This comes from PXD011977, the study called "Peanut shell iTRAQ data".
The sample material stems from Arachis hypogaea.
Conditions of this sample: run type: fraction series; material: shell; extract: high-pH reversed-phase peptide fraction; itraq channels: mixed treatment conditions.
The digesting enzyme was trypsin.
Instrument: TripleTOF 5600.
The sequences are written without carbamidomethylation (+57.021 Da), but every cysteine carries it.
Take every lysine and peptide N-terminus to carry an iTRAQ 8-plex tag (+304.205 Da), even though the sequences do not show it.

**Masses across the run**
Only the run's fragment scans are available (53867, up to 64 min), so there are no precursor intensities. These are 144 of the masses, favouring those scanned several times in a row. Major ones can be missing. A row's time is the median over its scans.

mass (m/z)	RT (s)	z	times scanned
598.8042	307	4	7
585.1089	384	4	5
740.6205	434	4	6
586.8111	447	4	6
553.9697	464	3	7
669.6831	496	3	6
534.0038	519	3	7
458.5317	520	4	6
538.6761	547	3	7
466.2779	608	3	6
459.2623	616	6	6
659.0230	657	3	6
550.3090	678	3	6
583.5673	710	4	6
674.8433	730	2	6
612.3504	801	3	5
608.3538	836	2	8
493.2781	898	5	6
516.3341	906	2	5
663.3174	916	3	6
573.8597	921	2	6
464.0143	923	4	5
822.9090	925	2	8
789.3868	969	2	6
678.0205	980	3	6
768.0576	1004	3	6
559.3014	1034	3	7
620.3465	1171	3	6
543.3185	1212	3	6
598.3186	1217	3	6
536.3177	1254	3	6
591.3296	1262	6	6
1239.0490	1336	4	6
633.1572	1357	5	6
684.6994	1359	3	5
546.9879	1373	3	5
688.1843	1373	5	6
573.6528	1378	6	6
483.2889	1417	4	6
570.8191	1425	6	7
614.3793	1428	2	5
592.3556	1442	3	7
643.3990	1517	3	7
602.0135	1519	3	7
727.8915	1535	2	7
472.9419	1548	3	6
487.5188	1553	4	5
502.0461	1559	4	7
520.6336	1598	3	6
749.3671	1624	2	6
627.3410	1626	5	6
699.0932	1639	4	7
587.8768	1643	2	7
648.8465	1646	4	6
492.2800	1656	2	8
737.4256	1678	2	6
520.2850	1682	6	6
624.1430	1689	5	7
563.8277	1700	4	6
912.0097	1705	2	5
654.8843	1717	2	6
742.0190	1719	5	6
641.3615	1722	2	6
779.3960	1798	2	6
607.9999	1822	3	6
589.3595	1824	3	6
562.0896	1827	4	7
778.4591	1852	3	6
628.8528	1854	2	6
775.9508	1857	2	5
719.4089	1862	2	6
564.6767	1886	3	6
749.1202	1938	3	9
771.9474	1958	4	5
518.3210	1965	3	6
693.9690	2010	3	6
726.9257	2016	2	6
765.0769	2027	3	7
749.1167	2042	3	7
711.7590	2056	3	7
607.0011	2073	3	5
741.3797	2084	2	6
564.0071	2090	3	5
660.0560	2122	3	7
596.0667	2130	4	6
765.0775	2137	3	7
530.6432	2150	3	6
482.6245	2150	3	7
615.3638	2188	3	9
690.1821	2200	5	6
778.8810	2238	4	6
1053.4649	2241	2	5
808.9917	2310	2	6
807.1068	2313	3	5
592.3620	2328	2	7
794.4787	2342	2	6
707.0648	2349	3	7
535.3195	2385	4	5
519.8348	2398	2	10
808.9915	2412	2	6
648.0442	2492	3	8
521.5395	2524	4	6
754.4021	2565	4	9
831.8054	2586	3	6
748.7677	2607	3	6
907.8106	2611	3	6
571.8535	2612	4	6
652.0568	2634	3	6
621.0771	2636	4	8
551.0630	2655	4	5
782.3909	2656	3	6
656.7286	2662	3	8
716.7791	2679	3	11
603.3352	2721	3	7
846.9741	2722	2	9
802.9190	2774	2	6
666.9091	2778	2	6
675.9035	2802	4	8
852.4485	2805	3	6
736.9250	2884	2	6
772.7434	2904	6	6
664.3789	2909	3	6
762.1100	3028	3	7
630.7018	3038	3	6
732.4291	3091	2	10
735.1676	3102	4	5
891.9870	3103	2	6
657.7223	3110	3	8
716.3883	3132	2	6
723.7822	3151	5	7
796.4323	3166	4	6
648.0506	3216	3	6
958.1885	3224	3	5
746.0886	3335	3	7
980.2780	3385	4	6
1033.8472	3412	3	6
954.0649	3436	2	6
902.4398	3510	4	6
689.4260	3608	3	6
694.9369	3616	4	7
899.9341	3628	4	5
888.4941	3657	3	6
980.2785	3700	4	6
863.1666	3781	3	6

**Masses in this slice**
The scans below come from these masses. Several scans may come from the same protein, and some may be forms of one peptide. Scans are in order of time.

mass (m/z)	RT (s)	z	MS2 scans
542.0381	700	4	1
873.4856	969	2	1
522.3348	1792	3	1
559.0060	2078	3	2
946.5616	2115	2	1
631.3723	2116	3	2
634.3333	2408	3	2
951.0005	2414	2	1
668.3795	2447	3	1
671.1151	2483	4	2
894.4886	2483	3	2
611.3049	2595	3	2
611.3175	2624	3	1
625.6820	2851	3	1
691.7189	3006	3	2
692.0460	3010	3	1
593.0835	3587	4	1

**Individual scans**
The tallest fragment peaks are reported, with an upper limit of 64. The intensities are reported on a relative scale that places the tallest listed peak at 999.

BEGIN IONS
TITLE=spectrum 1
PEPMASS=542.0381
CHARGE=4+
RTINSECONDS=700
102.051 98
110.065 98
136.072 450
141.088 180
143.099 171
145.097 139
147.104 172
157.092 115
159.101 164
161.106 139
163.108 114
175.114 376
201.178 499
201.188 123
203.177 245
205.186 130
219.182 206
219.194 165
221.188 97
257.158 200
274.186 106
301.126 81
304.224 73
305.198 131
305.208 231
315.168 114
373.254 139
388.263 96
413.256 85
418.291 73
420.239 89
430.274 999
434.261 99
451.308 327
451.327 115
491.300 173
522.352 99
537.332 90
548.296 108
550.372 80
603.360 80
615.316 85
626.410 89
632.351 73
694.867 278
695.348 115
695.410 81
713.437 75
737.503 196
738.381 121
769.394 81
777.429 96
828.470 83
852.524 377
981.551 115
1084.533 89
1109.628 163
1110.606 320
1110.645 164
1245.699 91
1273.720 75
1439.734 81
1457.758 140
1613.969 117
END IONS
Annotated peaks: 274.186 y2, 373.254 y3, 430.274 y4, 777.429 y7, 737.503 b1, 852.524 b2, 491.300 b3^2+, 1110.606 b4, 694.867 b6^2+, 738.381 b7^2+, 257.158 y2-NH3, 413.256 y4-NH3, 1457.758 b7-H2O, 136.072 immonium Y
Potential peptides:
1. KDEEYDSM[Oxidation]LGVVR	0.99
Source protein: Gamma carbonic anhydrase 1 (Ahy_B06g086132, A0A444YWV3)

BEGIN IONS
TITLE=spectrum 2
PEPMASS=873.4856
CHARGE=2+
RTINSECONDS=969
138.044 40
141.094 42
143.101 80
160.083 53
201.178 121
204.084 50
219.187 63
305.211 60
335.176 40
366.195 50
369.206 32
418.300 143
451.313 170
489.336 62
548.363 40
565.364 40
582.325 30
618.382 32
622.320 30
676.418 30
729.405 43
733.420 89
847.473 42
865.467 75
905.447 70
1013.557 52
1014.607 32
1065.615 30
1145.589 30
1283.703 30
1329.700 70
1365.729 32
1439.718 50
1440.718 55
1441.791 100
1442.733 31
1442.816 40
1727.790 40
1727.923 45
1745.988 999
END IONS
Annotated peaks: 451.313 y1, 565.364 y2, 1013.557 y6, 418.300 b1, 489.336 b2, 618.382 b3, 733.420 b4, 905.447 b6
Potential peptides:
1. LAEDGDIYNK	0.95
Source protein: DNA replication licensing factor MCM7 (Ahy_A06g027112, A0A445CMT0)

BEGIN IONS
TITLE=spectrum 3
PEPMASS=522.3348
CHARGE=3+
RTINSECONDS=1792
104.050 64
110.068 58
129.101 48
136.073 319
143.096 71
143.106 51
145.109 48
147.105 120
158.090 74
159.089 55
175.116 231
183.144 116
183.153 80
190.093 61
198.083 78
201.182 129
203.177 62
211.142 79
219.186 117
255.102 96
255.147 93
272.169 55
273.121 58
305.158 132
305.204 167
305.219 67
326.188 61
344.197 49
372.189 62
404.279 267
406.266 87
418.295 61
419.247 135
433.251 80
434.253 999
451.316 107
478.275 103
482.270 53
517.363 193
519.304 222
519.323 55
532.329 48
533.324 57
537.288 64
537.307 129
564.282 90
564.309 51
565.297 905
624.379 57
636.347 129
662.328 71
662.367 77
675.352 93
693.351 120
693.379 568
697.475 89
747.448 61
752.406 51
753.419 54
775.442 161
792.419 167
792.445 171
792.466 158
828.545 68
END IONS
Annotated peaks: 451.316 y1, 404.279 b1, 517.363 b2, 828.545 b5
Potential peptides:
1. VLPTIIGDK at M+1	0.30
2. IATDRKPR	0.10
Source protein: Gamma carbonic anhydrase 1 (Ahy_B06g086132, A0A444YWV3), if the peptide is right

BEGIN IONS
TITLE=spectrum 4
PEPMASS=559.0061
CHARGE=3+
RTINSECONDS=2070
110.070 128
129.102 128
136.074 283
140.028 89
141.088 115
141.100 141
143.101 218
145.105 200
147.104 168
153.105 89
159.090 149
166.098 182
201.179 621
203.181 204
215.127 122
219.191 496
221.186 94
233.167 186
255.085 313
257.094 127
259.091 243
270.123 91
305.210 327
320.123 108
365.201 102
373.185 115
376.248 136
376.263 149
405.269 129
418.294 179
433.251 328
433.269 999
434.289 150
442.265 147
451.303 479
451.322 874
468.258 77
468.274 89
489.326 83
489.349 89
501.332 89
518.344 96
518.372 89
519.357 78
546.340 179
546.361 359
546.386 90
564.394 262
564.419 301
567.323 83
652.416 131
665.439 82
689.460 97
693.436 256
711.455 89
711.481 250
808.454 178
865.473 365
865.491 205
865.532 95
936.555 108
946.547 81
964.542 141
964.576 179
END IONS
Annotated peaks: 451.322 y1, 564.394 y2, 711.481 y3, 434.289 y5^2+, 433.269 b1, 546.361 b2, 693.436 b3, 808.454 b4, 865.473 b5, 964.542 b6, 946.547 b6-H2O, 405.269 a1, 518.372 a2, 665.439 a3, 936.555 a6, 320.123 int(FN[Deamidated]G)
Potential peptides:
1. QIFN[Deamidated]GVFLK	0.99
Source protein: 60S ribosomal protein (Ahy_B04g073624, A0A444ZQS8)

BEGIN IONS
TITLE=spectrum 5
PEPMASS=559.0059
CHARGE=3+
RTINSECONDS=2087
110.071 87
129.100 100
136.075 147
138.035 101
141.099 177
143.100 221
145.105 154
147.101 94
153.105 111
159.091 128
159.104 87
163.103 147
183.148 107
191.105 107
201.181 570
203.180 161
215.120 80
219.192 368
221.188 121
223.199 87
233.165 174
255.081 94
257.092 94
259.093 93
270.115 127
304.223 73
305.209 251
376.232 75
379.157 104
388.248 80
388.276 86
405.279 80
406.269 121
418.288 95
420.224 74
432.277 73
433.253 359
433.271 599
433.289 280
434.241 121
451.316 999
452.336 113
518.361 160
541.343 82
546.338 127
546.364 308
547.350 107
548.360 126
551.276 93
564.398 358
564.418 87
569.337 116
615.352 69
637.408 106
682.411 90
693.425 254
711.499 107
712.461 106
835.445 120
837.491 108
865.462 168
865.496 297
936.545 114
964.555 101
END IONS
Same precursor as scan 4 and at about the same time. Recurring here: scan 4's b1, b2, b3, b5, b6, y1 and y2.
Annotated peaks: 451.316 y1, 564.398 y2, 433.271 b1, 546.364 b2, 693.425 b3, 865.462 b5, 964.555 b6, 405.279 a1, 518.361 a2, 936.545 a6
Potential peptides:
1. QIFN[Deamidated]GVFLK	0.95
Source protein: 60S ribosomal protein (Ahy_B04g073624, A0A444ZQS8)

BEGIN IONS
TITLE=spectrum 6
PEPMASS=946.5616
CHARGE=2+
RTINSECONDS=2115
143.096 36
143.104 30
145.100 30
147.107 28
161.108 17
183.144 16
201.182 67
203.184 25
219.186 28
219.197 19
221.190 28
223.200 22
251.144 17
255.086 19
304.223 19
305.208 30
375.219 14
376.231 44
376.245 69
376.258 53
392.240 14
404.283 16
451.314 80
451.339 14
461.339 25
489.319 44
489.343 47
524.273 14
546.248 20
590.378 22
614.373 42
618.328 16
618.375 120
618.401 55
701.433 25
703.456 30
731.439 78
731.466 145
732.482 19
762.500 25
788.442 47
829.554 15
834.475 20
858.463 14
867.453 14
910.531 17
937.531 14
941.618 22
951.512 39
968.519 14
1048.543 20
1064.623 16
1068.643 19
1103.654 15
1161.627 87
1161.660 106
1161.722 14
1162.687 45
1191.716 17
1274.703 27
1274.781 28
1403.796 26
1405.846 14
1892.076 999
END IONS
Annotated peaks: 451.314 y1, 614.373 y2, 788.442 y4, 951.512 y5, 1161.660 y7, 1403.796 y9, 376.245 b1, 489.343 b2, 618.375 b3, 731.466 b4, 1191.716 b8, 461.339 a2, 590.378 a3, 937.531 prec-H2O^2+
Potential peptides:
1. ALELPLYSSYK	0.99
Source protein: riboflavin kinase (Ahy_A03g011695, A0A445DRG8)

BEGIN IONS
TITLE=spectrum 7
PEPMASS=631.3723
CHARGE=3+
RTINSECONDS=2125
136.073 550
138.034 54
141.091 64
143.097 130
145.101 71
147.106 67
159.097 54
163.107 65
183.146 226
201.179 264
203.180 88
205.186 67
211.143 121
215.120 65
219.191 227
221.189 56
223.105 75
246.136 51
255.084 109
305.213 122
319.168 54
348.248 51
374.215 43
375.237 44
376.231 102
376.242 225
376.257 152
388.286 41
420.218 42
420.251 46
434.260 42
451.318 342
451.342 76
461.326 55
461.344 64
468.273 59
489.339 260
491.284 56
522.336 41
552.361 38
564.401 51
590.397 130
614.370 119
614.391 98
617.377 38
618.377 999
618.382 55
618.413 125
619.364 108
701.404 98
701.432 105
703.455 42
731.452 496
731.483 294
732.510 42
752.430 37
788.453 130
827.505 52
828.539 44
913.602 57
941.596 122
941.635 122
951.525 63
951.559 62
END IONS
The same neutral mass as scan 6, at another charge and at about the same time. Recurring here: that scan's b2, b3, b4, y1, y4 and y5.
Annotated peaks: 451.318 y1, 614.391 y2, 701.404 y3, 788.453 y4, 951.525 y5, 376.257 b1, 489.339 b2, 618.377 b3, 731.452 b4, 941.596 b6, 348.248 a1, 461.344 a2, 913.602 a6, 305.213 cleaved tag
Potential peptides:
1. ALELPLYSSYK	0.99
Source protein: riboflavin kinase (Ahy_A03g011695, A0A445DRG8)

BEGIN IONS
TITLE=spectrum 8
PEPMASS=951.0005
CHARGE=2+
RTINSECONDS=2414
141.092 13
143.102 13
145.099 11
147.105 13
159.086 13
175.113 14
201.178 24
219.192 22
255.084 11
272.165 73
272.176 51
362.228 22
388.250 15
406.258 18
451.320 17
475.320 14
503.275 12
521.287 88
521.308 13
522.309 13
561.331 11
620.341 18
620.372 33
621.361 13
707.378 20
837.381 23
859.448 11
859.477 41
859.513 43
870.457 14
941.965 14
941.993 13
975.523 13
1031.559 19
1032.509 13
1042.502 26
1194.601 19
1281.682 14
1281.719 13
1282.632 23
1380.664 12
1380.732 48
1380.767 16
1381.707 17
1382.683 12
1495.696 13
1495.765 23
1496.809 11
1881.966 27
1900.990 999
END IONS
Annotated peaks: 859.477 y7, 1194.601 y10, 1380.664 y12, 1495.696 y13, 406.258 b1, 521.287 b2, 707.378 b4, 870.457 b5, 1042.502 b7, 503.275 b2-H2O, 941.993 prec-H2O^2+
Potential peptides:
1. TDVSYGDALNWISR	0.90
Source protein: DNA replication licensing factor MCM7 (Ahy_A06g027112, A0A445CMT0)

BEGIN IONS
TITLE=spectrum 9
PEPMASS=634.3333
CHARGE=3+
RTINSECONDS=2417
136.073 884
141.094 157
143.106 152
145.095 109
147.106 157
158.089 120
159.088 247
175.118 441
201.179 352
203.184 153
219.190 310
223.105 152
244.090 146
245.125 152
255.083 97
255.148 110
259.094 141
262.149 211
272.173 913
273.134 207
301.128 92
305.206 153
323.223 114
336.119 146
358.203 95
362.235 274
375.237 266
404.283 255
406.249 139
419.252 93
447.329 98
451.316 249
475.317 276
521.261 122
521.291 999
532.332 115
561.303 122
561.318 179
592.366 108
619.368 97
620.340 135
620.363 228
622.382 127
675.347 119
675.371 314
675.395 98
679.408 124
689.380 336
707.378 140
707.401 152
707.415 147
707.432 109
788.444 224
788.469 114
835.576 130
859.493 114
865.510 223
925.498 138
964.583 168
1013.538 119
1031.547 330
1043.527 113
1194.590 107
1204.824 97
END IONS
The same neutral mass as scan 8, at another charge and at about the same time. Recurring here: that scan's b2, b4, y7 and y10.
Annotated peaks: 175.118 y1, 262.149 y2, 375.237 y3, 561.318 y4, 675.347 y5, 788.444 y6, 859.493 y7, 1031.547 y9, 1194.590 y10, 521.291 b2, 620.363 b3, 707.378 b4, 245.125 y2-NH3, 358.203 y3-NH3, 689.380 b4-H2O, 592.366 a3, 336.119 int(YGD), 136.073 immonium Y
Potential peptides:
1. TDVSYGDALNWISR	0.99
Source protein: DNA replication licensing factor MCM7 (Ahy_A06g027112, A0A445CMT0)

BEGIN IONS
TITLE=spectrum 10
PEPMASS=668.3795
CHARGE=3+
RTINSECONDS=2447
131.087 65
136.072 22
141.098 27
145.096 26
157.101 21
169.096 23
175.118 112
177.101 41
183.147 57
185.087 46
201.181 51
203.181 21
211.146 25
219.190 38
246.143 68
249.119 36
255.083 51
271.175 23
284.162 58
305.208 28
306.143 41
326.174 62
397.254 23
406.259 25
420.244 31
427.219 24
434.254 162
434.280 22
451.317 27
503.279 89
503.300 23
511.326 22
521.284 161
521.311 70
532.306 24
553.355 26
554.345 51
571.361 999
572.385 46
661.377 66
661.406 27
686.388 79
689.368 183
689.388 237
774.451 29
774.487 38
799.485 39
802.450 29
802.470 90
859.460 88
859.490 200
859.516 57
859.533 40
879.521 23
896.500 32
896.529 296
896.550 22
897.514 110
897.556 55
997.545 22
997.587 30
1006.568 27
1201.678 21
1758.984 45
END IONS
Annotated peaks: 175.118 y1, 571.361 y5, 686.388 y6, 799.485 y7, 896.529 y8, 997.587 y9, 1201.678 y11, 434.254 b1, 521.284 b2, 689.368 b4, 802.470 b5, 859.490 b6, 1006.568 b7, 271.175 y2-NH3, 553.355 y5-H2O, 554.345 y5-NH3, 503.279 b2-H2O, 406.259 a1, 211.146 int(PL), 284.162 int(PSV), 326.174 int(PLD)
Potential peptides:
1. ESPALGFTPLDPSVLR	0.99
Source protein: DNA replication licensing factor MCM7 (Ahy_A06g027112, A0A445CMT0)

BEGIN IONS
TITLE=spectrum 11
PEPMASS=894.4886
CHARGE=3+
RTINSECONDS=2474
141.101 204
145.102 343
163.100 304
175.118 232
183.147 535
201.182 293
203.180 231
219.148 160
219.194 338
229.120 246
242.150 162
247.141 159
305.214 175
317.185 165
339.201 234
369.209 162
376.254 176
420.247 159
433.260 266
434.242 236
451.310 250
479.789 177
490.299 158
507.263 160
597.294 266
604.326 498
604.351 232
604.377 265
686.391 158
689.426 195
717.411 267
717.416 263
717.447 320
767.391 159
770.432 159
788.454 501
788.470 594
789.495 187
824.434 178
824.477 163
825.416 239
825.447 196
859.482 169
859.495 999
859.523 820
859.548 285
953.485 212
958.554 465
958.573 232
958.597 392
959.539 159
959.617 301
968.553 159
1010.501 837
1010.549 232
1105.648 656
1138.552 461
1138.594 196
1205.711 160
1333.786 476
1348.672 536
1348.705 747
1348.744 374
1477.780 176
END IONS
Annotated peaks: 175.118 y1, 434.242 y4, 597.294 y5, 767.391 y7, 824.434 y8, 953.485 y9, 1010.501 y10, 1138.552 y11, 1348.672 y13, 490.299 b2, 604.326 b3, 717.416 b4, 788.454 b5, 859.495 b6, 958.554 b7, 1105.648 b8, 770.432 b5-H2O, 689.426 a4, 242.150 int(AAV), 339.201 int(PIQ), 305.214 cleaved tag
Potential peptides:
1. QGNIAAVFVEPIQGEGGIYSATR	0.99
Source protein: acetylornithine transaminase (Ahy_A09g046025, A0A445BNP5)

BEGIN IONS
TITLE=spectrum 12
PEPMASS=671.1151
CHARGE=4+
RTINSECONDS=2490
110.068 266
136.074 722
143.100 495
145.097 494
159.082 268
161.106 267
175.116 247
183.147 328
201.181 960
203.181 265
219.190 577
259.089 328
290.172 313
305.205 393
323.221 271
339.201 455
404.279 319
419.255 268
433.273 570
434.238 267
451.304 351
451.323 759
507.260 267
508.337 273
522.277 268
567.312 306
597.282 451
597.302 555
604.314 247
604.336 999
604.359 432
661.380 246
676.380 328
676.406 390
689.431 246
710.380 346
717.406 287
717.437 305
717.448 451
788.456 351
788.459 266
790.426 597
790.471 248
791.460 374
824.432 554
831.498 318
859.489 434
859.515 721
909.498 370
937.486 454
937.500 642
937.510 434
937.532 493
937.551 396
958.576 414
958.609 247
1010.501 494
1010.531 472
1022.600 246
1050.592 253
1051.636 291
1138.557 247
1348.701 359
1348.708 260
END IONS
Same neutral mass as scan 11, in a different charge state and at about the same time. Recurring here: that scan's b7, y1, y4, y5, y8, y10, y11 and y13.
Annotated peaks: 175.116 y1, 434.238 y4, 597.302 y5, 710.380 y6, 824.432 y8, 1010.501 y10, 1138.557 y11, 1348.701 y13, 433.273 b1, 604.336 b3, 717.406 b4, 788.456 b5, 859.489 b6, 958.576 b7, 689.431 a4, 831.498 a6, 339.201 int(PIQ), 136.074 immonium Y
Potential peptides:
1. QGNIAAVFVEPIQGEGGIYSATR	0.99
Source protein: acetylornithine transaminase (Ahy_A09g046025, A0A445BNP5)

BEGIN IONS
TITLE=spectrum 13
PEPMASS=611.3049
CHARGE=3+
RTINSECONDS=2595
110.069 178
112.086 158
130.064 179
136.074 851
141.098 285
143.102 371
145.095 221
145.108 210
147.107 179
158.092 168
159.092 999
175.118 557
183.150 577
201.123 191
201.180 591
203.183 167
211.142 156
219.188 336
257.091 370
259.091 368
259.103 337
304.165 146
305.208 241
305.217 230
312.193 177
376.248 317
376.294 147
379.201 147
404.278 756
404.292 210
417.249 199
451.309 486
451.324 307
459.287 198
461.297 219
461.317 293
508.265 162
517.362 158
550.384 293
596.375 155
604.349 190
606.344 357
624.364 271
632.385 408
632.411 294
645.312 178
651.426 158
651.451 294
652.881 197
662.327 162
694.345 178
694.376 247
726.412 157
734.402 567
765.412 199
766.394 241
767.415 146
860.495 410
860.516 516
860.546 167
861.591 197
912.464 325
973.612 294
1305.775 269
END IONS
Annotated peaks: 175.118 y1, 379.201 y3, 304.165 y5^2+, 694.345 y6, 912.464 y8, 376.248 b1, 606.344 b3, 734.402 b4, 158.092 y1-NH3, 459.287 b2-H2O, 112.086 immonium R-NH3, 159.092 immonium W
Potential peptides:
1. ATEQWFASVEGFR	0.90
Source protein: isoleucine--tRNA ligase (Ahy_B09g095869, A0A444XGX6)

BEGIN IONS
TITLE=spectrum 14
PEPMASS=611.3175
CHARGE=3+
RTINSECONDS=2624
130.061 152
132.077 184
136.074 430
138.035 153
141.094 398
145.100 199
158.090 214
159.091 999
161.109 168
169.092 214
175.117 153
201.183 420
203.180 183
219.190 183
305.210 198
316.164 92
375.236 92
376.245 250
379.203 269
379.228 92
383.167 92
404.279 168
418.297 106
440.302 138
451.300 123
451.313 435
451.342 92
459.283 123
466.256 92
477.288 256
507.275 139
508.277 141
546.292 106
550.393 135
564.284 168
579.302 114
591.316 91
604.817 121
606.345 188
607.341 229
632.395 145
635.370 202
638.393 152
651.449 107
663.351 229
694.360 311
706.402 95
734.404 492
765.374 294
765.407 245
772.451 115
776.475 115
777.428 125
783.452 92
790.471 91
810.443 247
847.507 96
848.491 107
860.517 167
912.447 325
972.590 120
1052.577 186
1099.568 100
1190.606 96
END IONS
The same precursor as scan 13 and at about the same time. The peaks in common include that scan's b1, b3, b4, y1, y3, y6 and y8.
Annotated peaks: 175.117 y1, 379.203 y3, 694.360 y6, 765.374 y7, 912.447 y8, 376.245 b1, 477.288 b2, 606.345 b3, 734.404 b4, 158.090 y1-NH3, 459.283 b2-H2O, 706.402 a4, 159.091 immonium W, 305.210 cleaved tag
Potential peptides:
1. ATEQWFASVEGFR	0.99
Source protein: isoleucine--tRNA ligase (Ahy_B09g095869, A0A444XGX6)

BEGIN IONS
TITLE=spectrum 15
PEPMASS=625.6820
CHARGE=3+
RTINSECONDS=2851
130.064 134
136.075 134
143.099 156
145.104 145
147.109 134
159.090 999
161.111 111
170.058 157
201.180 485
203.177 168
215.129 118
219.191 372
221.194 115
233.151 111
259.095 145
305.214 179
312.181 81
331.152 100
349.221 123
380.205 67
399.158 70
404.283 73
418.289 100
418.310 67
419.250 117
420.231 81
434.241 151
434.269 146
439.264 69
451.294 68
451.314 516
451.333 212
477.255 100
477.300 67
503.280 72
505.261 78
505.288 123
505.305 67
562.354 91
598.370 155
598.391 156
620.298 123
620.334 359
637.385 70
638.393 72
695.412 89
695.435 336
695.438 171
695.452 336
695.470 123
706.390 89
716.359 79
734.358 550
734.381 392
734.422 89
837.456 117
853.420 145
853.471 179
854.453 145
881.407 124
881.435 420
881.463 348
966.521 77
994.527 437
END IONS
Annotated peaks: 451.314 y1, 598.391 y2, 695.438 y3, 505.288 b2, 734.358 b4, 881.435 b5, 994.527 b6, 620.334 y7-NH3^2+, 716.359 b4-H2O, 477.300 a2, 966.521 a6, 159.090 immonium W, 305.214 cleaved tag
Potential peptides:
1. EANN[Deamidated]FLWPFK	0.65
2. EAN[Deamidated]NFLWPFK	0.35
Source protein: 60S ribosomal protein (Ahy_B04g073624, A0A444ZQS8)

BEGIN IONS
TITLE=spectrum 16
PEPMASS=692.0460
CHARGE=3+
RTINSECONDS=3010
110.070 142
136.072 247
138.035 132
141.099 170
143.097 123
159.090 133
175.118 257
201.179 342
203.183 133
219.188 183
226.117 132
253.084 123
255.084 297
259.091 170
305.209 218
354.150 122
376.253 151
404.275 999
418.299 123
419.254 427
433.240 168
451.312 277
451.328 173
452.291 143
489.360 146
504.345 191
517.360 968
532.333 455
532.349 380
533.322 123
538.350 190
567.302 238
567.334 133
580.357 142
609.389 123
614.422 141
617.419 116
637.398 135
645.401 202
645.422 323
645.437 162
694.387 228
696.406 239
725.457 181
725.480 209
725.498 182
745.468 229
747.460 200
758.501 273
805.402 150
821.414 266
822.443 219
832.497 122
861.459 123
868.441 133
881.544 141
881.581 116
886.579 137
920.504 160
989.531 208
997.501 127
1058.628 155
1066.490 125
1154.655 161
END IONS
Annotated peaks: 175.118 y1, 821.414 y7, 920.504 y8, 404.275 b1, 517.360 b2, 614.422 b3, 745.468 b4, 832.497 b5
Potential peptides:
1. VLPMSSSFVQGFNSLR at M+1	0.99
Source protein: CAP-Gly domain-containing protein (Ahy_A04g020902, A0A445DIV9)

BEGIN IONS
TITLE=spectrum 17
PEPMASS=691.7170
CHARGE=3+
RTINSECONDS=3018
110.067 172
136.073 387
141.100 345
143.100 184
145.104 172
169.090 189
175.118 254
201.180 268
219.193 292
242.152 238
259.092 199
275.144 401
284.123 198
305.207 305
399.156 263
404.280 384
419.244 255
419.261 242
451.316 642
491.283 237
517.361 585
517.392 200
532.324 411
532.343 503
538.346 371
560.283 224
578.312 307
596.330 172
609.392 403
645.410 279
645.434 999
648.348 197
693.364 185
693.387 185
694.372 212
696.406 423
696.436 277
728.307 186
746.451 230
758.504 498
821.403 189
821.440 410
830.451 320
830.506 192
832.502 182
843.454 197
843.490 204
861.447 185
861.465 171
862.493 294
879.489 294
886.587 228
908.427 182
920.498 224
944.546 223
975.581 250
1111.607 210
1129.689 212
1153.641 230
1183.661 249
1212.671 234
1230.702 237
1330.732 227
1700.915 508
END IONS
Annotated peaks: 175.118 y1, 693.364 y6, 821.440 y7, 920.498 y8, 404.280 b1, 517.361 b2, 832.502 b5, 1153.641 b8
Potential peptides:
1. VLPMSSSFVQGFNSLR	0.80
Source protein: CAP-Gly domain-containing protein (Ahy_A04g020902, A0A445DIV9), if the peptide is right

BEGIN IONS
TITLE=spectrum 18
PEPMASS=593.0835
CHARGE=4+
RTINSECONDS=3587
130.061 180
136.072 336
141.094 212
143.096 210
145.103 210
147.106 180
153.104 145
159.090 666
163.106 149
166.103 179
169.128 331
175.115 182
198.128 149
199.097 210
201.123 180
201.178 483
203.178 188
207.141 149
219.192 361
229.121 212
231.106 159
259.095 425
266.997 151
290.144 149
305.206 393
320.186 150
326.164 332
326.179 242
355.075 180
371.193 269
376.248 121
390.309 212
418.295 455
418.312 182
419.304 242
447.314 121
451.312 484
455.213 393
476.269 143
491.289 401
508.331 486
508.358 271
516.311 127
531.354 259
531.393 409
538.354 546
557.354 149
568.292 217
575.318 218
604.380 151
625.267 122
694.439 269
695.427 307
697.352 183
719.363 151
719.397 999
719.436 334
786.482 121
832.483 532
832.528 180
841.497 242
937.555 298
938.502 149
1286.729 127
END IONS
Annotated peaks: 451.312 y1, 508.331 y2, 841.497 y4, 491.289 b1, 604.380 b2, 719.397 b3, 832.483 b4, 455.213 int(PVEE), 568.292 int(PVEEI), 159.090 immonium W
Potential peptides:
1. WLDIPVEEIEFWGK	0.99
Source protein: isoleucine--tRNA ligase (Ahy_B09g095869, A0A444XGX6)

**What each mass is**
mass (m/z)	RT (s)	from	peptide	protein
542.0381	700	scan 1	KDEEYDSM[Oxidation]LGVVR	Gamma carbonic anhydrase 1 (A0A444YWV3)
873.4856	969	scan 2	LAEDGDIYNK	DNA replication licensing factor MCM7 (A0A445CMT0)
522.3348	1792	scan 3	VLPTIIGDK at M+1 (only a guess)	Gamma carbonic anhydrase 1 (A0A444YWV3), if the peptide is right
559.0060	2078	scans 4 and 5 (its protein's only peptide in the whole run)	QIFN[Deamidated]GVFLK	60S ribosomal protein (A0A444ZQS8) (rests on one peptide)
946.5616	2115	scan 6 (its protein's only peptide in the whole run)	ALELPLYSSYK	riboflavin kinase (A0A445DRG8) (rests on one peptide)
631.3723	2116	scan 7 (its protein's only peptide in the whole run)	ALELPLYSSYK	riboflavin kinase (A0A445DRG8) (rests on one peptide)
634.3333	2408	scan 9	TDVSYGDALNWISR	DNA replication licensing factor MCM7 (A0A445CMT0)
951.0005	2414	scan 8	TDVSYGDALNWISR	DNA replication licensing factor MCM7 (A0A445CMT0)
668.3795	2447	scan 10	ESPALGFTPLDPSVLR	DNA replication licensing factor MCM7 (A0A445CMT0)
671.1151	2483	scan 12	QGNIAAVFVEPIQGEGGIYSATR	acetylornithine transaminase (A0A445BNP5)
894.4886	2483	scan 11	QGNIAAVFVEPIQGEGGIYSATR	acetylornithine transaminase (A0A445BNP5)
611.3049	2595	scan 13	ATEQWFASVEGFR	isoleucine--tRNA ligase (A0A444XGX6)
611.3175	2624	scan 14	ATEQWFASVEGFR	isoleucine--tRNA ligase (A0A444XGX6)
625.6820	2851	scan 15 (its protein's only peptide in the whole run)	EANN[Deamidated]FLWPFK (site uncertain)	60S ribosomal protein (A0A444ZQS8) (rests on one peptide)
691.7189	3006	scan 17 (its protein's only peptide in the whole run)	VLPMSSSFVQGFNSLR (uncertain)	CAP-Gly domain-containing protein (A0A445DIV9), if the peptide is right (rests on one peptide)
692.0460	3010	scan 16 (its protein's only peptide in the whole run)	VLPMSSSFVQGFNSLR at M+1	CAP-Gly domain-containing protein (A0A445DIV9) (rests on one peptide)
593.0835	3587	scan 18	WLDIPVEEIEFWGK	isoleucine--tRNA ligase (A0A444XGX6)

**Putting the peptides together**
- Scans 2, 8, 9 and 10: 3 peptides of DNA replication licensing factor MCM7 (Ahy_A06g027112, A0A445CMT0). These scans cover residues 915-924, 1135-1150 and 1265-1278 of its 1312 residues.
- Scans 4, 5 and 15: 2 peptides of 60S ribosomal protein (Ahy_B04g073624, A0A444ZQS8). These scans cover residues 124-132 and 211-220 of its 256 residues.
- Scans 13, 14 and 18: 2 peptides of isoleucine--tRNA ligase (Ahy_B09g095869, A0A444XGX6). These scans cover residues 565-577 and 961-974 of its 1116 residues.